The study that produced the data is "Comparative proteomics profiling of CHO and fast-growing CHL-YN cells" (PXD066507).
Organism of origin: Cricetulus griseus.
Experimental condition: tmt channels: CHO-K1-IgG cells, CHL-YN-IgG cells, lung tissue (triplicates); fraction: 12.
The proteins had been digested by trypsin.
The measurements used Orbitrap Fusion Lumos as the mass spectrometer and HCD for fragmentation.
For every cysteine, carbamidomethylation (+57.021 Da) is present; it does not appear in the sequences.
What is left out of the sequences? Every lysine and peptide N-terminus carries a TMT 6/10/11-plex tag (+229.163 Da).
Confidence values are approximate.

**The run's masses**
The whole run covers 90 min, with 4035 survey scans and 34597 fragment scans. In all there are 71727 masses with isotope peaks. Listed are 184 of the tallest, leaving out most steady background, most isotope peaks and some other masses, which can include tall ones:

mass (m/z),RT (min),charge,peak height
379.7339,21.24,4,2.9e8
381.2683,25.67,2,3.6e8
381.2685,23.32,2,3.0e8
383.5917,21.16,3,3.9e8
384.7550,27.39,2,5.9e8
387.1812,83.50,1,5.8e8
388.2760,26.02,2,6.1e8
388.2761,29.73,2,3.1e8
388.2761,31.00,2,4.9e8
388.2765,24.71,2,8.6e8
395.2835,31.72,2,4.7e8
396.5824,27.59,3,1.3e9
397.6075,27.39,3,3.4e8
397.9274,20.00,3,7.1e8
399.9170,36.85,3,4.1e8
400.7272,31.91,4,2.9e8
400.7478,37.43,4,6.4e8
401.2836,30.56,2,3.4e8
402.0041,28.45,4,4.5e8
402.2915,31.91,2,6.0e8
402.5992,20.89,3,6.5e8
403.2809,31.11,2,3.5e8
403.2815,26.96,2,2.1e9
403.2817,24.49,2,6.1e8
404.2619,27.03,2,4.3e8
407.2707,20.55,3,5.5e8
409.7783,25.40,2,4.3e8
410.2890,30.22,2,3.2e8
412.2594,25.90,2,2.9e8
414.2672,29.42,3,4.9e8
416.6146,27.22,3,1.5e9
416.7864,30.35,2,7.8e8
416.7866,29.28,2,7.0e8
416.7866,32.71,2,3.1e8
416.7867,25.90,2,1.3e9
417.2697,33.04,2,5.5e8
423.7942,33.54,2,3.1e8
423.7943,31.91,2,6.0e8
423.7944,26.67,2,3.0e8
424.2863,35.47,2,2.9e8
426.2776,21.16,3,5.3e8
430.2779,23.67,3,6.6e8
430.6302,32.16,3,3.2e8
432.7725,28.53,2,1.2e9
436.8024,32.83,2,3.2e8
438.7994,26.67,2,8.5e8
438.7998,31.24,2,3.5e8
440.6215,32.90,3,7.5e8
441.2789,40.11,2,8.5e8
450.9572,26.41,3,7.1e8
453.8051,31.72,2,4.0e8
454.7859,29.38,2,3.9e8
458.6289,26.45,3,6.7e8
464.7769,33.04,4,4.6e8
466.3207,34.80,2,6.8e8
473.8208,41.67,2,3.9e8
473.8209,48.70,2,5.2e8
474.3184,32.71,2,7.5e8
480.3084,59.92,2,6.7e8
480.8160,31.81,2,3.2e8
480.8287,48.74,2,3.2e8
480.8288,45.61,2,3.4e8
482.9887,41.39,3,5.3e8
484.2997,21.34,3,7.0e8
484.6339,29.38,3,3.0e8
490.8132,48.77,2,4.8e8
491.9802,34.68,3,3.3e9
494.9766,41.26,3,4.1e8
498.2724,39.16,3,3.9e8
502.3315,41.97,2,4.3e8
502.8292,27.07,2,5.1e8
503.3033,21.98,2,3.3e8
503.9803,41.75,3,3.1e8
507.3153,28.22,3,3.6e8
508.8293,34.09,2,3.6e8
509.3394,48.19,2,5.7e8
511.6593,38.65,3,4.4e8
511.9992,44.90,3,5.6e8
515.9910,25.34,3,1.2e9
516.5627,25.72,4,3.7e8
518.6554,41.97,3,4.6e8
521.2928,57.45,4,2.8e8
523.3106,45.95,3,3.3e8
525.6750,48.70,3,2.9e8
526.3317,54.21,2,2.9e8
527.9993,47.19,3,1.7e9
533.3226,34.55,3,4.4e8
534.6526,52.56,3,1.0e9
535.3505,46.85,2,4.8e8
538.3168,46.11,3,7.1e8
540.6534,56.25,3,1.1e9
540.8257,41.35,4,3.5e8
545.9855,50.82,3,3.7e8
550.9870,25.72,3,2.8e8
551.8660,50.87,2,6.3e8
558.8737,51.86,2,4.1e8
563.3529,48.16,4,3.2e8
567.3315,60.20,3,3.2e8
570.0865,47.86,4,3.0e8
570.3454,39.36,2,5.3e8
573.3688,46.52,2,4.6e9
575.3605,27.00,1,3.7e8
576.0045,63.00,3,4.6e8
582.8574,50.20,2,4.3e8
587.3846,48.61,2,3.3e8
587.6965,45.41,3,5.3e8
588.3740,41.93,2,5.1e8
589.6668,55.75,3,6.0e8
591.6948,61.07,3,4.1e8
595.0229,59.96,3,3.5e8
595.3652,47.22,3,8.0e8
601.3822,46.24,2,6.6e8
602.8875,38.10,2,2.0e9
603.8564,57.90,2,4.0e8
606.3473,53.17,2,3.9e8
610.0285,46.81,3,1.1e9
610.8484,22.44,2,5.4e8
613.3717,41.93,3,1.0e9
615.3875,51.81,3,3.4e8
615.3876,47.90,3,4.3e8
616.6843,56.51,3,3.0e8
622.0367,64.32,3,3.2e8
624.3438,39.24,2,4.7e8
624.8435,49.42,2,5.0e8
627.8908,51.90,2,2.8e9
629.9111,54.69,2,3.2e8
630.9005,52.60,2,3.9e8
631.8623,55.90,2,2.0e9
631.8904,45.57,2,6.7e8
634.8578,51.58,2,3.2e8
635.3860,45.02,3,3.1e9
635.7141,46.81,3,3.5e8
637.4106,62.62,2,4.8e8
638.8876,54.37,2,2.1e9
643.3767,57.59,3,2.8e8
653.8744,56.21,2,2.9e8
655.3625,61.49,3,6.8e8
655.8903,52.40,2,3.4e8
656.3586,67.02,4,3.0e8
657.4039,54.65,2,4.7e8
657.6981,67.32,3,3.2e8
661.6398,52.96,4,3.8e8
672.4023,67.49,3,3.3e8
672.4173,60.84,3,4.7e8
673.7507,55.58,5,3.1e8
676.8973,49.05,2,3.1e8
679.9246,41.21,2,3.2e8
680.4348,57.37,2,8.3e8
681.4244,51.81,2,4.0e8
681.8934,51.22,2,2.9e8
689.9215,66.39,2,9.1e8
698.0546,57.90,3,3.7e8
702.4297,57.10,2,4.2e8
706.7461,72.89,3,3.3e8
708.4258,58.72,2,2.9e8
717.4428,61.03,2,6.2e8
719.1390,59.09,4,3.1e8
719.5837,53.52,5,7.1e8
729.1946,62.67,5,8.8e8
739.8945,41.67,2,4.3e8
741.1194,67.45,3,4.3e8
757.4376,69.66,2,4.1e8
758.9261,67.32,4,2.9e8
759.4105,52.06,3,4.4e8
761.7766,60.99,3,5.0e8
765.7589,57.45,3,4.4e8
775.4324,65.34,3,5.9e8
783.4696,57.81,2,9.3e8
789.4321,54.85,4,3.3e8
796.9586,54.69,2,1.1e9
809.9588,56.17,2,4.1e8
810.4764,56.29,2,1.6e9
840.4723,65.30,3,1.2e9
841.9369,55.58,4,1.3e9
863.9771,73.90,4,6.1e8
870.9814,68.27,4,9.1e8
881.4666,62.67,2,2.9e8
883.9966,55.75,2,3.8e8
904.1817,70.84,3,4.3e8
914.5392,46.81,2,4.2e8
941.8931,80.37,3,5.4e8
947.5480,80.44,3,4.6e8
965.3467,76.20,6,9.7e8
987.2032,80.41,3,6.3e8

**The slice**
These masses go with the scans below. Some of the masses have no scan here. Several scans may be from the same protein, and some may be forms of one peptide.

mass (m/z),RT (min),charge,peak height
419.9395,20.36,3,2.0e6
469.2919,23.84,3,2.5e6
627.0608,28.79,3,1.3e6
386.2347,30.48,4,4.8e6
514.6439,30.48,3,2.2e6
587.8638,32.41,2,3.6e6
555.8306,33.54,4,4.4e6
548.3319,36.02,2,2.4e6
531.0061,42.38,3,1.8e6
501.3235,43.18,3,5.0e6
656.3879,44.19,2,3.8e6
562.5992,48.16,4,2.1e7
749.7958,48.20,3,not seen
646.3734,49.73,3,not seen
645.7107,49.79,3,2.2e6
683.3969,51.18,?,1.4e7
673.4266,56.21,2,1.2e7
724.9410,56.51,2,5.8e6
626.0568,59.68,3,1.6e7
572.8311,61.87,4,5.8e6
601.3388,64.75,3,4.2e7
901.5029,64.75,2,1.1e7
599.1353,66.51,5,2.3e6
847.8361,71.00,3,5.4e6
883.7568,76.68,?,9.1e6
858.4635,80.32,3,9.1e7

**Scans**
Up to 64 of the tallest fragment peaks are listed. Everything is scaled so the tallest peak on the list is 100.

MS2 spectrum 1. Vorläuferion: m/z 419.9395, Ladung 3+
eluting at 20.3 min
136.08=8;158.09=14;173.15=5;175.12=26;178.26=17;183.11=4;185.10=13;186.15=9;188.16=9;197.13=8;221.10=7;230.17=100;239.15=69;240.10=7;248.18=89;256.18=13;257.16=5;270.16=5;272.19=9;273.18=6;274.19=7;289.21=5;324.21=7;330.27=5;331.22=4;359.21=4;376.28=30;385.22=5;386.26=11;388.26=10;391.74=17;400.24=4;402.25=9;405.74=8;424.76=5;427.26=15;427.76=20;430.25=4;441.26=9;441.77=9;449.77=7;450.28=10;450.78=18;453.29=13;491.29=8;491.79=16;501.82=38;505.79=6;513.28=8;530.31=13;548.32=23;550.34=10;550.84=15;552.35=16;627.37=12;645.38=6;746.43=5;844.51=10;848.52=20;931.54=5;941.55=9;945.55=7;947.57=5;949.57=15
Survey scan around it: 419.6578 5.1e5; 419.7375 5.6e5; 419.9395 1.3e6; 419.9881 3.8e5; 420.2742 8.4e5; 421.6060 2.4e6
Assigned peaks: nothing assigned
Possible identities: unidentified

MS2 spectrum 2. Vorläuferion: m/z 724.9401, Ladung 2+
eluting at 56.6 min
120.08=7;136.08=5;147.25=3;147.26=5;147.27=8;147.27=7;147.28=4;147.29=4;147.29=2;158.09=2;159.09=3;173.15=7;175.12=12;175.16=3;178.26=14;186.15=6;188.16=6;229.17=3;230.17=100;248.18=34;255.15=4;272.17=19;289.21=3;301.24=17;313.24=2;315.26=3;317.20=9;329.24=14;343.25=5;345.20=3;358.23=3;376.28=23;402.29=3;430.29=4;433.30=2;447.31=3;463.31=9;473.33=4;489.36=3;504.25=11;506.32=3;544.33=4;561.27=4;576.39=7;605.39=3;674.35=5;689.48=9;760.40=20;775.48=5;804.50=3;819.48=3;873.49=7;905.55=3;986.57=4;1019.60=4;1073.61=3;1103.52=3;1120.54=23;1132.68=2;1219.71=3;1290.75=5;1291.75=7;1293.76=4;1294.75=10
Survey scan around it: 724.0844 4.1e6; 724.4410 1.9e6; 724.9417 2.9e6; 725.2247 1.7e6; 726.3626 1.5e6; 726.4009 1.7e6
Assigned peaks:
y1 +K	376.28
y2 +S	463.31
y3 +L	576.39
y4 +I	689.48
y5 +D	804.50
y6 +T	905.55
y7 +N	1019.60
y8 +I	1132.68
b1 +S	317.20
b2 +I	430.29
b3 +N	544.33
b5 +TD	760.40
b6 +I	873.49
b7 +L	986.57
b8 +S	1073.61
a1	289.21
a2	402.29
intact tag	230.17
Possible identities:
- SINTDILSK	secure, 99%
Protein: Protein NEDD1 (H671_1g1616, G3HBI5)

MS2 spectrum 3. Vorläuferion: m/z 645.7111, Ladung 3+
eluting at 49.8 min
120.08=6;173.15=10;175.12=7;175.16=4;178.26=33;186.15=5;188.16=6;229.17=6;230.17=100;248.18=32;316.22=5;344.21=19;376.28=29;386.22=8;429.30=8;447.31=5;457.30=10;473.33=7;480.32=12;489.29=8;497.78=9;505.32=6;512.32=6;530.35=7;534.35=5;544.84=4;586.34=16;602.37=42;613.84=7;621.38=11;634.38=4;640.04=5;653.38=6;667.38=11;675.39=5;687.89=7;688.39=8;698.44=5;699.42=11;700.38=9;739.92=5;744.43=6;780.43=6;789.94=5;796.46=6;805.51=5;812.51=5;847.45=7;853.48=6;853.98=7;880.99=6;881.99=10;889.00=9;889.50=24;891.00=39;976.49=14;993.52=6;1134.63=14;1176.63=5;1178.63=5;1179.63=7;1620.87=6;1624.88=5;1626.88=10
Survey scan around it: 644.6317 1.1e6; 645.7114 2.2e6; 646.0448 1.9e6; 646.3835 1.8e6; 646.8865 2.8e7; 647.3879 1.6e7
Assigned peaks:
y1 +K	376.28
y2 +E	505.32
y3 +P	602.37
y4^2+ +K	480.32
y5^2+ +E	544.84
y7^2+ +NF	675.39
y8^2+ +E	739.92
y9^2+ +L	796.46
b1 +N	344.21
b2 +L	457.30
b3 +E	586.34
b4 +N	700.38
b5 +F	847.45
b6 +E	976.49
b7^2+ +K	667.38
b9^2+ +PE	780.43
a1	316.22
a2	429.30
prec-17^3+	640.04
int(FEK)	634.38
imm(F)	120.08
intact tag	230.17
Possible identities:
- NLENFEKPEK	secure, 99%
Protein: Protein NEDD1 (H671_1g1616, G3HBI5)

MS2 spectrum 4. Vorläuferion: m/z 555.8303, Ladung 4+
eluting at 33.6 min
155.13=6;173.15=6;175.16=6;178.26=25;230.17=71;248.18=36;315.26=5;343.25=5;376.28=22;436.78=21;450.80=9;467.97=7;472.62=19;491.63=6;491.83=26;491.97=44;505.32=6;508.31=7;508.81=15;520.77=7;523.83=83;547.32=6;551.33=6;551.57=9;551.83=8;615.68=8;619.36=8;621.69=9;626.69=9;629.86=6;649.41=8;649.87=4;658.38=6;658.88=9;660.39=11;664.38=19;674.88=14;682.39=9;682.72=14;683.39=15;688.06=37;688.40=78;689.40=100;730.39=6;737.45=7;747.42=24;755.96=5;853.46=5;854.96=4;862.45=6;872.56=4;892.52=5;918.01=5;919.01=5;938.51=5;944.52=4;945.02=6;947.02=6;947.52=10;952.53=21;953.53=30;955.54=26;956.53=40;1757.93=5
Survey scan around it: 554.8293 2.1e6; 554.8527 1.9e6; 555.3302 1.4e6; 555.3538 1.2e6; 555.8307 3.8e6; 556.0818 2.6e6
Assigned peaks:
y1 +K	376.28
y2 +E	505.32
y3 +N	619.36
y4 +Q	747.42
y5 +D	862.45
y7^2+ +EK	674.88
y10^3+ +GKD	626.69
b1 +L	343.25
b4 +GKD	872.56
b4^2+	436.78
b7^2+ +EKD	737.45
b7^3+	491.97
b10^3+ +QNE	615.68
y4-17	730.39
a1	315.26
prec-18^4+	551.33
prec-17^4+	551.57
intact tag	230.17
prec-17^4+ isotope	551.83
Possible identities:
- LGKDEKDQNEK	secure, 99%
Protein: Nipped-B protein (Nipbl, A0A8C2N1I0)

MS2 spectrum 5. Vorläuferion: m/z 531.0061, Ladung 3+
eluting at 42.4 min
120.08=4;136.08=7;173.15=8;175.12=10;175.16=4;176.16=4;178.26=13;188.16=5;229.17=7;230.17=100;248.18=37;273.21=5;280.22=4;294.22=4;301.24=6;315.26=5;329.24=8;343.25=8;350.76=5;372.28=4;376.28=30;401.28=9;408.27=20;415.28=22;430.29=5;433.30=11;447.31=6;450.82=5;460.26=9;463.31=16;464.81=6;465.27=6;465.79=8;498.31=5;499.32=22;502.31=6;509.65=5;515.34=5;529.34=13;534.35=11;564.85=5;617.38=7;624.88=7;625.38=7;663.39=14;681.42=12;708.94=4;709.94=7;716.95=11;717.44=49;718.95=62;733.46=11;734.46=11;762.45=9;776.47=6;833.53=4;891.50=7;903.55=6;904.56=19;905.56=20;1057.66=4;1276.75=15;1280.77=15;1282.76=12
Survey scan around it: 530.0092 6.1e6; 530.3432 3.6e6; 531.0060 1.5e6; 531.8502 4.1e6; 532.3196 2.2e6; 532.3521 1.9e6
Assigned peaks:
y1 +K	376.28
y2 +S	463.31
y3 +A	534.35
y4 +E	663.39
y5 +V	762.45
y6 +E	891.50
y7^2+ +K	624.88
b1 +L	343.25
b2^2+ +K	350.76
b3^2+ +E	415.28
b4^2+ +V	464.81
b5 +E	1057.66
b5^2+	529.34
b6^2+ +A	564.85
a1	315.26
intact tag	230.17
y7^2+ isotope	625.38
Possible identities:
- LKEVEASK	secure, 99%
Protein: Protein kinase C and casein kinase II substrate protein 3 (Pacsin3, G3GYK0)

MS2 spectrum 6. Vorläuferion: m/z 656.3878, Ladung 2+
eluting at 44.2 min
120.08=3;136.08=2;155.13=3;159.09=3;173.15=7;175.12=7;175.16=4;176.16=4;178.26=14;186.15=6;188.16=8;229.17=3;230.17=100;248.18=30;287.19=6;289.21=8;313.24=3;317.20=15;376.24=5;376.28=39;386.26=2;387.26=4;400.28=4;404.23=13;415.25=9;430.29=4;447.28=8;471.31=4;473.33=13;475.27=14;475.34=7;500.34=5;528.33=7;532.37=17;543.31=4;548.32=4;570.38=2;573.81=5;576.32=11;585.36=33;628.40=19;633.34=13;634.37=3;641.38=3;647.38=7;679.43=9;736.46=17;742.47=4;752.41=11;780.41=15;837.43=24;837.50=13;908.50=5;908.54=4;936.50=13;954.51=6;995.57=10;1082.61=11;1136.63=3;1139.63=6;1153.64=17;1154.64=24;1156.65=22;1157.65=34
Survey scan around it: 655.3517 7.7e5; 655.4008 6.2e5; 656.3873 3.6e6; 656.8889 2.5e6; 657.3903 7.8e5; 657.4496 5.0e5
Assigned peaks:
y1 +K	376.28
y2 +V	475.34
y3 +G	532.37
y4 +F	679.43
y5 +G	736.46
y6 +T	837.50
y7 +A	908.54
y8 +S	995.57
b1 +S	317.20
b2 +S	404.23
b3 +A	475.27
b4 +T	576.32
b5 +G	633.34
b6 +F	780.41
b7 +G	837.43
b8 +V	936.50
a1	289.21
a2	376.24
a3	447.28
a4	548.32
a6	752.41
a8	908.50
prec-18^2+	647.38
imm(F)	120.08
intact tag	230.17
Possible identities:
- SSATGFGVK	secure, 99%
Protein: Zinc finger CCCH type, antiviral 1 (Zc3hav1, G3HH79)

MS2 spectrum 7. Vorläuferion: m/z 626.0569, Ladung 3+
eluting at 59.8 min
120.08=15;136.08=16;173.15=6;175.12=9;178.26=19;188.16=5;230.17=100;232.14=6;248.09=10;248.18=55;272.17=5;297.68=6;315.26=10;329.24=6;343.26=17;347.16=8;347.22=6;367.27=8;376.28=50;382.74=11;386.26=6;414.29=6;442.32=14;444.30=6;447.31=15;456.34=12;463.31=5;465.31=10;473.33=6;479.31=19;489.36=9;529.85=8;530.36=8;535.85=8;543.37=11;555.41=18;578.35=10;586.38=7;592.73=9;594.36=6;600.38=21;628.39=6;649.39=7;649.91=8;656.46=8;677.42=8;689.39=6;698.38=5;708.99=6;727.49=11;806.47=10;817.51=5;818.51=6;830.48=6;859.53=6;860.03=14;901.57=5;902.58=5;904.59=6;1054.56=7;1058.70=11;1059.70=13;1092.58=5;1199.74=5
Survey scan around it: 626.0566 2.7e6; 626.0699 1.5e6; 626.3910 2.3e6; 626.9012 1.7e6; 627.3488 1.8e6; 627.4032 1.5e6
Assigned peaks:
y1 +K	376.28
y2 +A	447.31
y3 +M	578.35
y4 +V	677.42
y5 +E	806.47
b1 +L	343.26
b4^2+ +KQE	479.31
b5^2+ +I	535.85
b6 +E	1199.74
b6^2+	600.38
b7^2+ +V	649.91
a1	315.26
intact tag	230.17
Possible identities:
- LKQEIEVMAK	secure, 99%
Protein: CAAX prenyl protease (Zmpste24, G3HCM4)

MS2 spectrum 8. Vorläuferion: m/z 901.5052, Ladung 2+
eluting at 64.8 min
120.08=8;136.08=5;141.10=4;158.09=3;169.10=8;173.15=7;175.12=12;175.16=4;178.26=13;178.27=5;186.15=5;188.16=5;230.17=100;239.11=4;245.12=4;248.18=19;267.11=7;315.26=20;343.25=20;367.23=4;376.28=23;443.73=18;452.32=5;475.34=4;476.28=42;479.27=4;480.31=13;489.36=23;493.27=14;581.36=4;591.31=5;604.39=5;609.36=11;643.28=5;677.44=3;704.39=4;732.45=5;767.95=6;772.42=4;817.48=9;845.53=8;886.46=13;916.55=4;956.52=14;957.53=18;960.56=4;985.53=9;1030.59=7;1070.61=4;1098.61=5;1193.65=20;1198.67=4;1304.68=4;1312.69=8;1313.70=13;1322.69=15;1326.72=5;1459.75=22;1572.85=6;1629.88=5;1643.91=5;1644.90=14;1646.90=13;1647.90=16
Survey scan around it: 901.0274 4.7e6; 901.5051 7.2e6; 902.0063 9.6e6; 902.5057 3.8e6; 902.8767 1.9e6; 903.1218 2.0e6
Assigned peaks:
y1 +R	175.12
y4 +TLS	476.28
y5 +D	591.31
y6 +L	704.39
y7 +L	817.48
y8 +V	916.55
y9 +N	1030.59
y10 +Y	1193.65
y11 +E	1322.69
y12 +H	1459.75
b1 +I	343.25
b2 +H	480.31
b3 +E	609.36
b4 +Y	772.42
b5 +N	886.46
b6 +V	985.53
b6^2+	493.27
b7 +L	1098.61
b9 +LD	1326.72
y1-17	158.09
y2-17	245.12
y11-18	1304.68
a1	315.26
a2	452.32
a3	581.36
a6	957.53
a7	1070.61
int(HE-28)	239.11
int(HE)	267.11
imm(Y)	136.08
intact tag	230.17
Possible identities:
- IHEYNVLLDTLSR	secure, 99%
Protein: Alpha-2-macroglobulin receptor-associated protein (Lrpap1, A0A8C2MNG9)

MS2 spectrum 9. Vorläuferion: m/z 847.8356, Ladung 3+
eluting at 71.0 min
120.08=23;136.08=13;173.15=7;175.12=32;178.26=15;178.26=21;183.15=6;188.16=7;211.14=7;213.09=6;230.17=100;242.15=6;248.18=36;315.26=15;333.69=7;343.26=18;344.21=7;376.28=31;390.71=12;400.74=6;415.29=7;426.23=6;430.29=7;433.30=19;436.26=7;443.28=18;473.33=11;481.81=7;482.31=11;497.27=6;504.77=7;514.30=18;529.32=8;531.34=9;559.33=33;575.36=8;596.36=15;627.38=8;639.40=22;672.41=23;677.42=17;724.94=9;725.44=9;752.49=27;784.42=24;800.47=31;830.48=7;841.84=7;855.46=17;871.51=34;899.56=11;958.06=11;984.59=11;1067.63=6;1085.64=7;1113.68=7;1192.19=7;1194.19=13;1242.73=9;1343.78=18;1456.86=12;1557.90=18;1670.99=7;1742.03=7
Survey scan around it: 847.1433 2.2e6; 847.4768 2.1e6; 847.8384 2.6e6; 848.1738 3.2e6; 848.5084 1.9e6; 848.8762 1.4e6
Assigned peaks:
y1 +R	175.12
y4 +PLE	514.30
y5 +L	627.38
y7 +EK	1113.68
y8 +E	1242.73
y9 +T	1343.78
y10 +L	1456.86
y11 +T	1557.90
y12 +L	1670.99
y13 +A	1742.03
b1 +L	343.26
b2 +S	430.29
b3 +E	559.33
b4 +I	672.41
b5 +Q	800.47
b6 +A	871.51
b7 +L	984.59
b8 +T	1085.64
b13^2+	958.06
y4-17	497.27
b8-18	1067.63
a1	315.26
a3	531.34
prec-18^3+	841.84
intact tag	230.17
Possible identities:
- LSEIQALTLTEEKLPLER	secure, 99%
Protein: Protein arginine methyltransferase NDUFAF7 (Ndufaf7, A0A9J7GFV5)

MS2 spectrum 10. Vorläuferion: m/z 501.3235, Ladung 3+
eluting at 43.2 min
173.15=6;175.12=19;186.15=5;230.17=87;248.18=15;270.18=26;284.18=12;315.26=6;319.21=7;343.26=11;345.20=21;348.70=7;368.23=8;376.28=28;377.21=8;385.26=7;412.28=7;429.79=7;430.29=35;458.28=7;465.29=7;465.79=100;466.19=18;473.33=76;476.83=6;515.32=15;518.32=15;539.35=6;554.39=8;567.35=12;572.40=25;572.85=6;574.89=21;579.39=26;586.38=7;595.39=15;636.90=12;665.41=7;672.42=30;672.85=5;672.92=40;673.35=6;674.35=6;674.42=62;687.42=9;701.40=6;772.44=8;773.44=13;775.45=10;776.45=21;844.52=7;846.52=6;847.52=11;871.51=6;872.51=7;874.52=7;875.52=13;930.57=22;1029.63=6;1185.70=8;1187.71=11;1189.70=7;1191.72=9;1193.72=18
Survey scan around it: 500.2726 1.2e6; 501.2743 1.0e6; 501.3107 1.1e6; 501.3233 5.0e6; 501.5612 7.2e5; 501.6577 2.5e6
Assigned peaks:
y1 +K	376.28
y2 +P	473.33
y3 +V	572.40
y4 +D	687.42
y6^2+ +LK	579.39
b1 +D	345.20
b2 +L	458.28
b4 +KD	930.57
b4^2+	465.79
b5 +V	1029.63
b5^2+	515.32
y3-18	554.39
a2	430.29
int(LKD)	586.38
intact tag	230.17
Possible identities:
- DLKDVPK	secure, 99%
Protein: Protein arginine methyltransferase NDUFAF7 (Ndufaf7, A0A9J7GFV5)

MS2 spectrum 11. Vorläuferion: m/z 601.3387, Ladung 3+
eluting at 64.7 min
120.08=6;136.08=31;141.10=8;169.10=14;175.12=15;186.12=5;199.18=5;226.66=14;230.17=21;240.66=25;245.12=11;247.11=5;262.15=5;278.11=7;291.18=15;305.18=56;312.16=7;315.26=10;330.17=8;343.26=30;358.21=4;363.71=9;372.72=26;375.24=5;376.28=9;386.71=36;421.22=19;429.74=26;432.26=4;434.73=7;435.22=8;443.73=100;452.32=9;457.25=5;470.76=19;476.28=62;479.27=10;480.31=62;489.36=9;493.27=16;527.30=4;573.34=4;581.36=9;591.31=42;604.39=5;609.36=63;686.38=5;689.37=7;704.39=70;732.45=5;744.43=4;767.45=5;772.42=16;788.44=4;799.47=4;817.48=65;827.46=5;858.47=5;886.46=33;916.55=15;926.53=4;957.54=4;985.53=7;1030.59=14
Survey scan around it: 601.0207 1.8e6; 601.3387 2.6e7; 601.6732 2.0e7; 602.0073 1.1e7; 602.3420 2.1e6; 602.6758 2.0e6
The same neutral mass as scan 8, at another charge and at about the same time. Recurring here: scan 8's b6^2+, y1, y4, y5, y6, y7, y8 and y9.
Assigned peaks:
y1 +R	175.12
y2 +S	262.15
y3 +L	375.24
y4 +T	476.28
y5 +D	591.31
y6 +L	704.39
y7 +L	817.48
y8 +V	916.55
y9 +N	1030.59
b1 +I	343.26
b2 +H	480.31
b2^2+	240.66
b3 +E	609.36
b3^2+	305.18
b4 +Y	772.42
b4^2+	386.71
b5 +N	886.46
b5^2+	443.73
b6 +V	985.53
b6^2+	493.27
y2-17	245.12
y3-17	358.21
y6-18	686.38
y7-18	799.47
b5-18^2+	434.73
b5-17^2+	435.22
a1	315.26
a2	452.32
a3	581.36
a4	744.43
a5	858.47
a6	957.54
int(YN)	278.11
int(LDT-18)	312.16
int(LDT)	330.17
imm(Y)	136.08
intact tag	230.17
Possible identities:
- IHEYNVLLDTLSR	secure, 99%
Protein: Alpha-2-macroglobulin receptor-associated protein (Lrpap1, A0A8C2MNG9)

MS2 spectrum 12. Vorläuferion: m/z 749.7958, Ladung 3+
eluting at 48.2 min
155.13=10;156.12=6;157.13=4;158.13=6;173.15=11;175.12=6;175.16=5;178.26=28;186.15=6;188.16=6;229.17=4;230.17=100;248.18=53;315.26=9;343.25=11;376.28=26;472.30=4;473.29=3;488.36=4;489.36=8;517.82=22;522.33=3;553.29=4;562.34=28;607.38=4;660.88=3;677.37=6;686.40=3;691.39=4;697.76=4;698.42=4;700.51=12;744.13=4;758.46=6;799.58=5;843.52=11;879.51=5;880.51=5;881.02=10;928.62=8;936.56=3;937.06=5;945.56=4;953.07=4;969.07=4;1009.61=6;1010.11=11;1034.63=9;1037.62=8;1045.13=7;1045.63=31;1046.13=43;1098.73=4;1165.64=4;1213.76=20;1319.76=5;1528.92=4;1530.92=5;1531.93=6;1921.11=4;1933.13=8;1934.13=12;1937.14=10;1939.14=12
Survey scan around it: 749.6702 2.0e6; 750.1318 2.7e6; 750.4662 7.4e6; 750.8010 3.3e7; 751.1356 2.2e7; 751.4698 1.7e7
Assigned peaks:
y1 +K	376.28
y3 +GE	562.34
y4 +D	677.37
y5 +K	1034.63
y5^2+	517.82
y8 +GLD	1319.76
y11^2+ +KVE	953.07
b1 +L	343.25
b2 +K	700.51
b3 +V	799.58
b4 +E	928.62
b6 +GL	1098.73
b7 +D	1213.76
b7^2+	607.38
b9^2+ +KD	843.52
b11^2+ +GE	936.56
a1	315.26
intact tag	230.17
b11^2+ isotope	937.06
Possible identities:
- LKVEGLDKDGEK	secure, 99%
Protein: Alpha-2-macroglobulin receptor-associated protein (Lrpap1, A0A8C2MNG9)

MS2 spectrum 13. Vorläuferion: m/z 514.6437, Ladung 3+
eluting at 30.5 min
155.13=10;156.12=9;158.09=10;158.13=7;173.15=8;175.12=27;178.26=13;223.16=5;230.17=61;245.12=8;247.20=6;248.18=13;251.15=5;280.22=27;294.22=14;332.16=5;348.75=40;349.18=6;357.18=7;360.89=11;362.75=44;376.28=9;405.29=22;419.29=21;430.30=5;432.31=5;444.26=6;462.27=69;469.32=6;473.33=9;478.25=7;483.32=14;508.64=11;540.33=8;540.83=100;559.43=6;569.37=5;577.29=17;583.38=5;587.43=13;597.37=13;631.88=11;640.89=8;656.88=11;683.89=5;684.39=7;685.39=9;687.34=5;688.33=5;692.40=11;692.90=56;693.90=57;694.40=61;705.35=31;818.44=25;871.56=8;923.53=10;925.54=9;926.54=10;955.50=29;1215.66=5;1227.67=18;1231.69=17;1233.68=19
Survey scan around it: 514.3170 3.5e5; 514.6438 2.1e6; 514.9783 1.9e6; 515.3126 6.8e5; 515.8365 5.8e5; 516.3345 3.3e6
Assigned peaks:
y1 +R	175.12
y3 +SS	349.18
y4 +L	462.27
y5 +D	577.29
y6 +Q	705.35
y7 +L	818.44
y8 +H	955.50
y8^2+	478.25
b1 +K	587.43
b1^2+	294.22
b2^2+ +H	362.75
b3^2+ +L	419.29
b4^2+ +Q	483.32
b5^2+ +D	540.83
b6^2+ +L	597.37
b7^2+ +S	640.89
y1-17	158.09
y2-17	245.12
y3-17	332.16
y4-18	444.26
y6-18	687.34
y6-17	688.33
b7-18^2+	631.88
a1	559.43
prec-18^3+	508.64
int(HL-28)	223.16
int(HL)	251.15
int(LQD)	357.18
intact tag	230.17
Possible identities:
- KHLQDLSSR	secure, 99%
Protein: Alpha-2-macroglobulin receptor-associated protein (Lrpap1, A0A8C2MNG9)

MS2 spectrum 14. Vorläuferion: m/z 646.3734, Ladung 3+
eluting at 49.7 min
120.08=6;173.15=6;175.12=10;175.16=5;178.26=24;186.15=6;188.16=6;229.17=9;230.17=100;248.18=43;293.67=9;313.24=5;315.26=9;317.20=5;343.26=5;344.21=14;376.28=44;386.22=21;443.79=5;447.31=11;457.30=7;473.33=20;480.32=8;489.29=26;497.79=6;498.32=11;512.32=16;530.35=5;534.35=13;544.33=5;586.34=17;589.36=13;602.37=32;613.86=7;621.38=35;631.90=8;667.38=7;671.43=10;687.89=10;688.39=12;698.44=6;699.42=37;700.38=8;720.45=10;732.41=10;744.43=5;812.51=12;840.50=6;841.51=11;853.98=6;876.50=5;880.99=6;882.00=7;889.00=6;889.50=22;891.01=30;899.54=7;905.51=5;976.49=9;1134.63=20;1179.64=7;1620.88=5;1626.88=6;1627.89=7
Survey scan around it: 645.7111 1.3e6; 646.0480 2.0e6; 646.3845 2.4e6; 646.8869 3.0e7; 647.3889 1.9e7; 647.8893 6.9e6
Assigned peaks:
y1 +K	376.28
y2 +A	447.31
y3 +S	534.35
y4 +S	621.38
y5 +V	720.45
b1 +S	317.20
b3 +TA	489.29
b4 +P	586.34
b5 +I	699.42
b6 +L	812.51
b7 +S	899.54
a5	671.43
intact tag	230.17
Possible identities:
- STAPILSTNTVSSAK isolated at M+2	probable, 90%

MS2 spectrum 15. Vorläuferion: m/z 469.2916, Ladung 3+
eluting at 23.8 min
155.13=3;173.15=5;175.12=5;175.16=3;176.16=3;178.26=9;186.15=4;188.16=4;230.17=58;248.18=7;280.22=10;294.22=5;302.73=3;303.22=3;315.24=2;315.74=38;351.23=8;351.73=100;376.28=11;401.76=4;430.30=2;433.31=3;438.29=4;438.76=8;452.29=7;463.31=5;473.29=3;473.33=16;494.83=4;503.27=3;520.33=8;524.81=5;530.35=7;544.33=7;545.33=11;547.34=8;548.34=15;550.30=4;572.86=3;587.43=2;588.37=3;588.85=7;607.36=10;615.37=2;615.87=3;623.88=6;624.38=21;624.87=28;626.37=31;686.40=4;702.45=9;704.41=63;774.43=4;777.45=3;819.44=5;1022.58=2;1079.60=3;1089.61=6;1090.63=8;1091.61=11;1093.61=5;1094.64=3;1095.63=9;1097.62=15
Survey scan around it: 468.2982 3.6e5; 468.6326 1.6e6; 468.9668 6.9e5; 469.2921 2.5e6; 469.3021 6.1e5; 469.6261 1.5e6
Assigned peaks:
y1 +K	376.28
y2 +S	463.31
y3 +G	520.33
y4 +S	607.36
y5 +P	704.41
y6 +D	819.44
b1 +K	587.43
b1^2+	294.22
b2 +D	702.45
b2^2+	351.73
y5-18	686.40
intact tag	230.17
Possible identities:
- KDPSGSK	secure, 99%
Protein: Tuftelin-interacting protein 11 (Tfip11, G3HTC0)

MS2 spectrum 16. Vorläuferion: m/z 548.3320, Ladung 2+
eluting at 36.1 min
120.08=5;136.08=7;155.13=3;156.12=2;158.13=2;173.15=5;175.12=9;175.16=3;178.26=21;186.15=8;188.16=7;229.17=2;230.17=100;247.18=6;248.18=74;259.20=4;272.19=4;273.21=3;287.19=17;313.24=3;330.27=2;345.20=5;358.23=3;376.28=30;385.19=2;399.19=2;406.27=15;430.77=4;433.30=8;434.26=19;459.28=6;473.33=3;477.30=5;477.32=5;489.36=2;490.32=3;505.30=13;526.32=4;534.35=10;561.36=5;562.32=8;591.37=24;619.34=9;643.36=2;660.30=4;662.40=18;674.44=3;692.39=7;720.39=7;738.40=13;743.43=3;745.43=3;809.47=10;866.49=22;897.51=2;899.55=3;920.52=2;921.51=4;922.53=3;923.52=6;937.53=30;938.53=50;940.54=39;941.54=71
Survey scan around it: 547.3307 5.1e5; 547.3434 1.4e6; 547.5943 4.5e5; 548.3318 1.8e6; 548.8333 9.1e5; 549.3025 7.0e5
Assigned peaks:
y1 +K	376.28
y2 +T	477.32
y3 +G	534.35
y4 +G	591.37
y5 +A	662.40
y6 +F	809.47
b1 +G	287.19
b2 +F	434.26
b3 +A	505.30
b4 +G	562.32
b5 +G	619.34
b6 +T	720.39
a1	259.20
a2	406.27
a3	477.30
a6	692.39
imm(F)	120.08
intact tag	230.17
Possible identities:
- GFAGGTK	secure, 99%
Protein: Tuftelin-interacting protein 11 (Tfip11, G3HTC0)

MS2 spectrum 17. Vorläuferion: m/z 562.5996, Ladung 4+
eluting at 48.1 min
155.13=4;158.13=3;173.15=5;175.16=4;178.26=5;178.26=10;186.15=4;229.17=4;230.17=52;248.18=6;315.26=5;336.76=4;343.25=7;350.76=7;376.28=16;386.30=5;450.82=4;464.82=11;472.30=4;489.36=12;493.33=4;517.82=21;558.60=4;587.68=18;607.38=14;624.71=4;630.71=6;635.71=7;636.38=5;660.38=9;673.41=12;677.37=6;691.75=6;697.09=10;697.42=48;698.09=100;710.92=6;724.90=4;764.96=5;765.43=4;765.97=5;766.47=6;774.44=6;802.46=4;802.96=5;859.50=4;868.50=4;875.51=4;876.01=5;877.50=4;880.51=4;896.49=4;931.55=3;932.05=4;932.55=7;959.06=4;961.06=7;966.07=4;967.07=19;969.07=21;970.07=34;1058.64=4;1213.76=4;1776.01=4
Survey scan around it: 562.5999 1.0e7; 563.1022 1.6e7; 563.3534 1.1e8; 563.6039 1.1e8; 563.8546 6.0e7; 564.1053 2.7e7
The same neutral mass as scan 12, at another charge and at about the same time. The peaks in common include that scan's b1, b7, b7^2+, y1, y4 and y5^2+.
Assigned peaks:
y1 +K	376.28
y4 +DGE	677.37
y5^2+ +K	517.82
y8^2+ +GLD	660.38
y9^2+ +E	724.90
y10^2+ +V	774.44
y11^3+ +K	635.71
b1 +L	343.25
b2^2+ +K	350.76
b4^2+ +VE	464.82
b5^2+ +G	493.33
b7 +LD	1213.76
b7^2+	607.38
b11^3+	624.71
a1	315.26
intact tag	230.17
Possible identities:
- LKVEGLDKDGEK	secure, 99%
Protein: Alpha-2-macroglobulin receptor-associated protein (Lrpap1, A0A8C2MNG9)

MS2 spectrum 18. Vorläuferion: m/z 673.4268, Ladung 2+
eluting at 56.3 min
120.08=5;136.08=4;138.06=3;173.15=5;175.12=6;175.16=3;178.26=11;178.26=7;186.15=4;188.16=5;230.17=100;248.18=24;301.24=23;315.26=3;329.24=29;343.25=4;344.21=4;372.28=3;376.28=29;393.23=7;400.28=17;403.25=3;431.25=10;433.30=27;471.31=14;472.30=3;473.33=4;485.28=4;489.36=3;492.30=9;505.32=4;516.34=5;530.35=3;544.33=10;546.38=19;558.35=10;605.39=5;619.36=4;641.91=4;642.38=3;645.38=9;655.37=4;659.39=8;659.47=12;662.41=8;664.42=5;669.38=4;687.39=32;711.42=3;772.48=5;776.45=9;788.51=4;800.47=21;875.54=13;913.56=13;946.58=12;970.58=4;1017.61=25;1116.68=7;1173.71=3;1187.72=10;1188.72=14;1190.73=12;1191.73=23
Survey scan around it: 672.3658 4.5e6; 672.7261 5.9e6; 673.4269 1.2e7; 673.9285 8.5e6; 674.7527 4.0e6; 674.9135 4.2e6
Assigned peaks:
y1 +K	376.28
y2 +G	433.30
y3 +L	546.38
y4 +I	659.47
y5 +E	788.51
y6 +S	875.54
y7 +A	946.58
y8 +A	1017.61
b1 +V	329.24
b2 +A	400.28
b3 +A	471.31
b4 +S	558.35
b5 +E	687.39
b6 +I	800.47
b7 +L	913.56
b8 +G	970.58
b5-18	669.38
a1	301.24
a2	372.28
a4	530.35
a5	659.39
a6	772.48
prec-18^2+	664.42
intact tag	230.17
Possible identities:
- VAASEILGK	secure, 99%
Protein: Zinc finger CCCH type, antiviral 1 (Zc3hav1, G3HH79)

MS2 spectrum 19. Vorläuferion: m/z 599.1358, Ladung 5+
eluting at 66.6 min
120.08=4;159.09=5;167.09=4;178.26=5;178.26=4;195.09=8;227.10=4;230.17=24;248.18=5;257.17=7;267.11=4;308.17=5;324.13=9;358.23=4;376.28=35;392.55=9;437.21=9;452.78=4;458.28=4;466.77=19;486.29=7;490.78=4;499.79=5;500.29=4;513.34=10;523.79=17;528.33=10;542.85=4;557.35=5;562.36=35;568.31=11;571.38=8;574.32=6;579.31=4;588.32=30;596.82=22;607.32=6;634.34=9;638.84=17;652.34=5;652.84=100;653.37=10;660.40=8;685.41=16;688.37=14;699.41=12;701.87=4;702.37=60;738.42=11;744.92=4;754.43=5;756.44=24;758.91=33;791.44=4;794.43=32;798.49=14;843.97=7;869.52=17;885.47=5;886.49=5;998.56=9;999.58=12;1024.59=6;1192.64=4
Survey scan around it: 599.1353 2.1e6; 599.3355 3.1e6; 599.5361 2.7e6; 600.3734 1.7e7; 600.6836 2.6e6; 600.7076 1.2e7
Assigned peaks:
y1 +K	376.28
y2 +W	562.36
y3 +H	699.41
y4 +G	756.44
y5 +L	869.52
y6 +E	998.56
y6^2+	499.79
y7^2+ +H	568.31
y8 +G	1192.64
y8^2+	596.82
y9^2+ +L	653.37
y11^2+ +AV	738.42
b1 +Q	358.23
b4^2+ +GCK	466.77
b5^2+ +N	523.79
b6^2+ +E	588.32
b7^2+ +E	652.84
b8^2+ +V	702.37
b9^2+ +L	758.91
b10^2+ +A	794.43
b11^2+ +V	843.97
y6-18^2+	490.78
b6-18^2+	579.31
int(GH-28)	167.09
int(GH)	195.09
int(HE)	267.11
int(LGH)	308.17
int(GHE)	324.13
int(LGHE)	437.21
imm(W)	159.09
intact tag	230.17
Possible identities:
- QGCKNEEVLAVLGHELGHWK	secure, 99%
Protein: CAAX prenyl protease (Zmpste24, G3HCM4)

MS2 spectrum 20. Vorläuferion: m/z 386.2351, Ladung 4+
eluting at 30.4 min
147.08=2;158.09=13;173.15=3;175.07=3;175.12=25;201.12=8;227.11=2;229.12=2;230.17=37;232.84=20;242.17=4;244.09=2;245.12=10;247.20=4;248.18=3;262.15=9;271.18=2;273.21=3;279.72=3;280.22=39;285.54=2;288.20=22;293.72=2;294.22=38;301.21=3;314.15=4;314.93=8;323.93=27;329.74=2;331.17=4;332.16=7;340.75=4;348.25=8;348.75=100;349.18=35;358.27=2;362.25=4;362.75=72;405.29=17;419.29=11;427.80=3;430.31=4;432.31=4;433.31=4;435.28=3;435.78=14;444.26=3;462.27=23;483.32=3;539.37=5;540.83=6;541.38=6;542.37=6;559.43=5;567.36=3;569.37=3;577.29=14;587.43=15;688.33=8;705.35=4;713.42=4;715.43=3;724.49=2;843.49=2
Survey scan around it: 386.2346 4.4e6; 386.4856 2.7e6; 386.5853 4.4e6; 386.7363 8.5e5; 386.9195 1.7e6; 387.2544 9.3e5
Same neutral mass as scan 13, at another charge and at about the same time. Shared peaks include scan 13's b3^2+, b4^2+, b5^2+, y1, y3, y4, y5 and y6.
Assigned peaks:
y1 +R	175.12
y2 +S	262.15
y3 +S	349.18
y4 +L	462.27
y5 +D	577.29
y6 +Q	705.35
b1 +K	587.43
b1^2+	294.22
b2 +H	724.49
b2^2+	362.75
b2^3+	242.17
b3^2+ +L	419.29
b4^2+ +Q	483.32
b5^2+ +D	540.83
y1-17	158.09
y2-17	245.12
y3-18	331.17
y3-17	332.16
y4-18	444.26
y6-17	688.33
a1	559.43
int(SS-28)	147.08
int(SS)	175.07
int(LS)	201.12
int(DL)	229.12
int(QD)	244.09
intact tag	230.17
Possible identities:
- KHLQDLSSR	secure, 99%
Protein: Alpha-2-macroglobulin receptor-associated protein (Lrpap1, A0A8C2MNG9)

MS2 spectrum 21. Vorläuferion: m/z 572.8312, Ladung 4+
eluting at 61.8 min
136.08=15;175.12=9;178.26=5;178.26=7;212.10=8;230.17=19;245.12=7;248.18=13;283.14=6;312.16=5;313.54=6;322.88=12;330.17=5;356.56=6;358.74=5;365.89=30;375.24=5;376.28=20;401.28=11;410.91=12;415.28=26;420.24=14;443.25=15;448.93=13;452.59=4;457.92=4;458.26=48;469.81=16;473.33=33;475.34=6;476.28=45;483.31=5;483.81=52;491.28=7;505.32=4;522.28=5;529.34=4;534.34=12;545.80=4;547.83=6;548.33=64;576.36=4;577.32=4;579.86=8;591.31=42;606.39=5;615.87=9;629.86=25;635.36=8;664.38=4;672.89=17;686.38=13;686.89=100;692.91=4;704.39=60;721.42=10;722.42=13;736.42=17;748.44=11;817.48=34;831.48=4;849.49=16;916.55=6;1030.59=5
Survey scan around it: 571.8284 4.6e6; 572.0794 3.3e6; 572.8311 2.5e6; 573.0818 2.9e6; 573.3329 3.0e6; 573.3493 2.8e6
Against scan 8, this peptide measures about 486.30 Da heavier. Shared peaks include scan 8's y1, y4, y5, y6, y7, y8 and y9. Moved by the same mass, divided by the ion's charge: that scan's b6^2+ to 736.42 (b8^2+ here).
Assigned peaks:
y1 +R	175.12
y3 +LS	375.24
y4 +T	476.28
y5 +D	591.31
y6 +L	704.39
y7 +L	817.48
y8 +V	916.55
y9 +N	1030.59
b2^2+ +EK	358.74
b3^2+ +I	415.28
b4^2+ +H	483.81
b4^3+	322.88
b5^2+ +E	548.33
b5^3+	365.89
b6^2+ +Y	629.86
b6^3+	420.24
b7^2+ +N	686.89
b7^3+	458.26
b8^2+ +V	736.42
b8^3+	491.28
y2-17	245.12
y6-18	686.38
int(LDT-18)	312.16
int(LDT)	330.17
int(LLDT)	443.25
imm(Y)	136.08
intact tag	230.17
Possible identities:
- EKIHEYNVLLDTLSR	secure, 99%
Protein: Alpha-2-macroglobulin receptor-associated protein (Lrpap1, A0A8C2MNG9)

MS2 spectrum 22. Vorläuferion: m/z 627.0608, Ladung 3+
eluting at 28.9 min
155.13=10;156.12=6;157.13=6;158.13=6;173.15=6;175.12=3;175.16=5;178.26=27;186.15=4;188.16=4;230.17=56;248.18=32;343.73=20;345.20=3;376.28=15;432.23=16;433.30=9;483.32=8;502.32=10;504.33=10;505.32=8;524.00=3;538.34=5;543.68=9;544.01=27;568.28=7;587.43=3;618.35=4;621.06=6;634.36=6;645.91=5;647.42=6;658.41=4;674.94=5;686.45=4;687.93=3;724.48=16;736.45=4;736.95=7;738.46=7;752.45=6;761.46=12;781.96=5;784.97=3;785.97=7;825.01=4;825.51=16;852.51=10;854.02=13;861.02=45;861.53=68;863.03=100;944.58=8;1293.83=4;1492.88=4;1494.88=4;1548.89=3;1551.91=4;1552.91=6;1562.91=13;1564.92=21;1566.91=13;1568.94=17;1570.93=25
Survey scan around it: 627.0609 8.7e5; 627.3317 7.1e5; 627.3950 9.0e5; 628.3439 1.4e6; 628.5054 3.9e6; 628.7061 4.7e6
Assigned peaks:
y1 +K	376.28
y2 +E	505.32
y3 +E	634.36
y5^2+ +KK	674.94
y6^2+ +V	724.48
y6^3+	483.32
b2 +SD	432.23
b6^2+	687.93
b7^2+ +E	752.45
prec-18^3+	621.06
intact tag	230.17
Possible identities:
- SDVKKEEK	favoured, 75%
- DSVKEKEK	outside chance, 5%
The evidence is split between these peptides.
Protein: 26S proteasome non-ATPase regulatory subunit 7 (Psmd7, G3I018), if the peptide is right

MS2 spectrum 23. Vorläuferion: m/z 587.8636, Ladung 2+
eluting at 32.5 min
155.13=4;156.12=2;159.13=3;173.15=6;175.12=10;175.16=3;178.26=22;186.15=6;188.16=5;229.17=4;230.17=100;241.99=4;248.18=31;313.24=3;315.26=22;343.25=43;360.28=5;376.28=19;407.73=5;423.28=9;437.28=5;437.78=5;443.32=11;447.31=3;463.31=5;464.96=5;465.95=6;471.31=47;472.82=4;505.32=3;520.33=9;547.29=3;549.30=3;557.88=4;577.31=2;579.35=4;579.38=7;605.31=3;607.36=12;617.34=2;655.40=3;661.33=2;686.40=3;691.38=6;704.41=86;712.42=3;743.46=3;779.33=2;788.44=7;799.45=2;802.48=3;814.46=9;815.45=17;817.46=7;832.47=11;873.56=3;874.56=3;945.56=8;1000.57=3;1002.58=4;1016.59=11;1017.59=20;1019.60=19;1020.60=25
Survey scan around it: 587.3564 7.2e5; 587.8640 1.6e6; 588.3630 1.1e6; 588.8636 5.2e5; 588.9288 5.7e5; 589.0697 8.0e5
Assigned peaks:
y1 +K	376.28
y2 +S	463.31
y3 +G	520.33
y4 +S	607.36
y5 +P	704.41
y6 +Q	832.47
b1 +L	343.25
b2 +Q	471.31
b4 +PS	655.40
b5 +G	712.42
b6 +S	799.45
y5-18	686.40
y6-18	814.46
y6-17	815.45
y6-18^2+	407.73
a1	315.26
a2	443.32
prec-17^2+	579.35
intact tag	230.17
Possible identities:
- LQPSGSK	secure, 99%
Protein: ATP-dependent DNA helicase (Recql, G3HH18)

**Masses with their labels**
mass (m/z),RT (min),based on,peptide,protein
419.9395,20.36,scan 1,unlabelled,-
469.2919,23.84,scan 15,KDPSGSK,Tfip11
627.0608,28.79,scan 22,SDVKKEEK (uncertain),"Psmd7, if the peptide is right"
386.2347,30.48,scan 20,KHLQDLSSR,Lrpap1
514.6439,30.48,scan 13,KHLQDLSSR,Lrpap1
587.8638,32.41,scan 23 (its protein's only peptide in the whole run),LQPSGSK,Recql (rests on one peptide)
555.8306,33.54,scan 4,LGKDEKDQNEK,Nipbl
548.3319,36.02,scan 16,GFAGGTK,Tfip11
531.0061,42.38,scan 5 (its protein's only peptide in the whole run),LKEVEASK,Pacsin3 (rests on one peptide)
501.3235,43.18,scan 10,DLKDVPK,Ndufaf7
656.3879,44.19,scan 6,SSATGFGVK,Zc3hav1
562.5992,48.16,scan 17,LKVEGLDKDGEK,Lrpap1
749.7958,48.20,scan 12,LKVEGLDKDGEK,Lrpap1
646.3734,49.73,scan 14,STAPILSTNTVSSAK isolated at M+2,-
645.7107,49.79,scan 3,NLENFEKPEK,Protein NEDD1 (G3HBI5)
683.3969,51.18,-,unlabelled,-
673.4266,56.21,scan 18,VAASEILGK,Zc3hav1
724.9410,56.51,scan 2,SINTDILSK,Protein NEDD1 (G3HBI5)
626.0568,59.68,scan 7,LKQEIEVMAK,Zmpste24
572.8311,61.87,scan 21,EKIHEYNVLLDTLSR,Lrpap1
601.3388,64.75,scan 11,IHEYNVLLDTLSR,Lrpap1
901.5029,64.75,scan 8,IHEYNVLLDTLSR,Lrpap1
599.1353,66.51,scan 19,QGCKNEEVLAVLGHELGHWK,Zmpste24
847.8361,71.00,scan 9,LSEIQALTLTEEKLPLER,Ndufaf7
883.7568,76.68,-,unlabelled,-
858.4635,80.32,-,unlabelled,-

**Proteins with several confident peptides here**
- Scans 2 and 3: 2 peptides of Protein NEDD1 (H671_1g1616, G3HBI5). These scans cover residues 377-385 and 530-539 of its 666 residues.
- Scans 6 and 18: 2 peptides of Zinc finger CCCH type, antiviral 1 (Zc3hav1, G3HH79). These scans cover residues 486-494 and 543-551 of its 989 residues.
- Scans 7 and 19: 2 peptides of CAAX prenyl protease (Zmpste24, G3HCM4). These scans cover residues 234-243 and 322-341 of its 475 residues.
- Scans 8, 11, 12, 13, 17, 20 and 21: 4 peptides of Alpha-2-macroglobulin receptor-associated protein (Lrpap1, A0A8C2MNG9). These scans cover residues 99-110, 184-198 and 343-351 of its 360 residues.
- Scans 9 and 10: 2 peptides of Protein arginine methyltransferase NDUFAF7 (Ndufaf7, A0A9J7GFV5). These scans cover residues 180-197 and 220-226 of its 460 residues.
- Scans 15 and 16: 2 peptides of Tuftelin-interacting protein 11 (Tfip11, G3HTC0). These scans cover residues 131-137 and 227-233 of its 837 residues.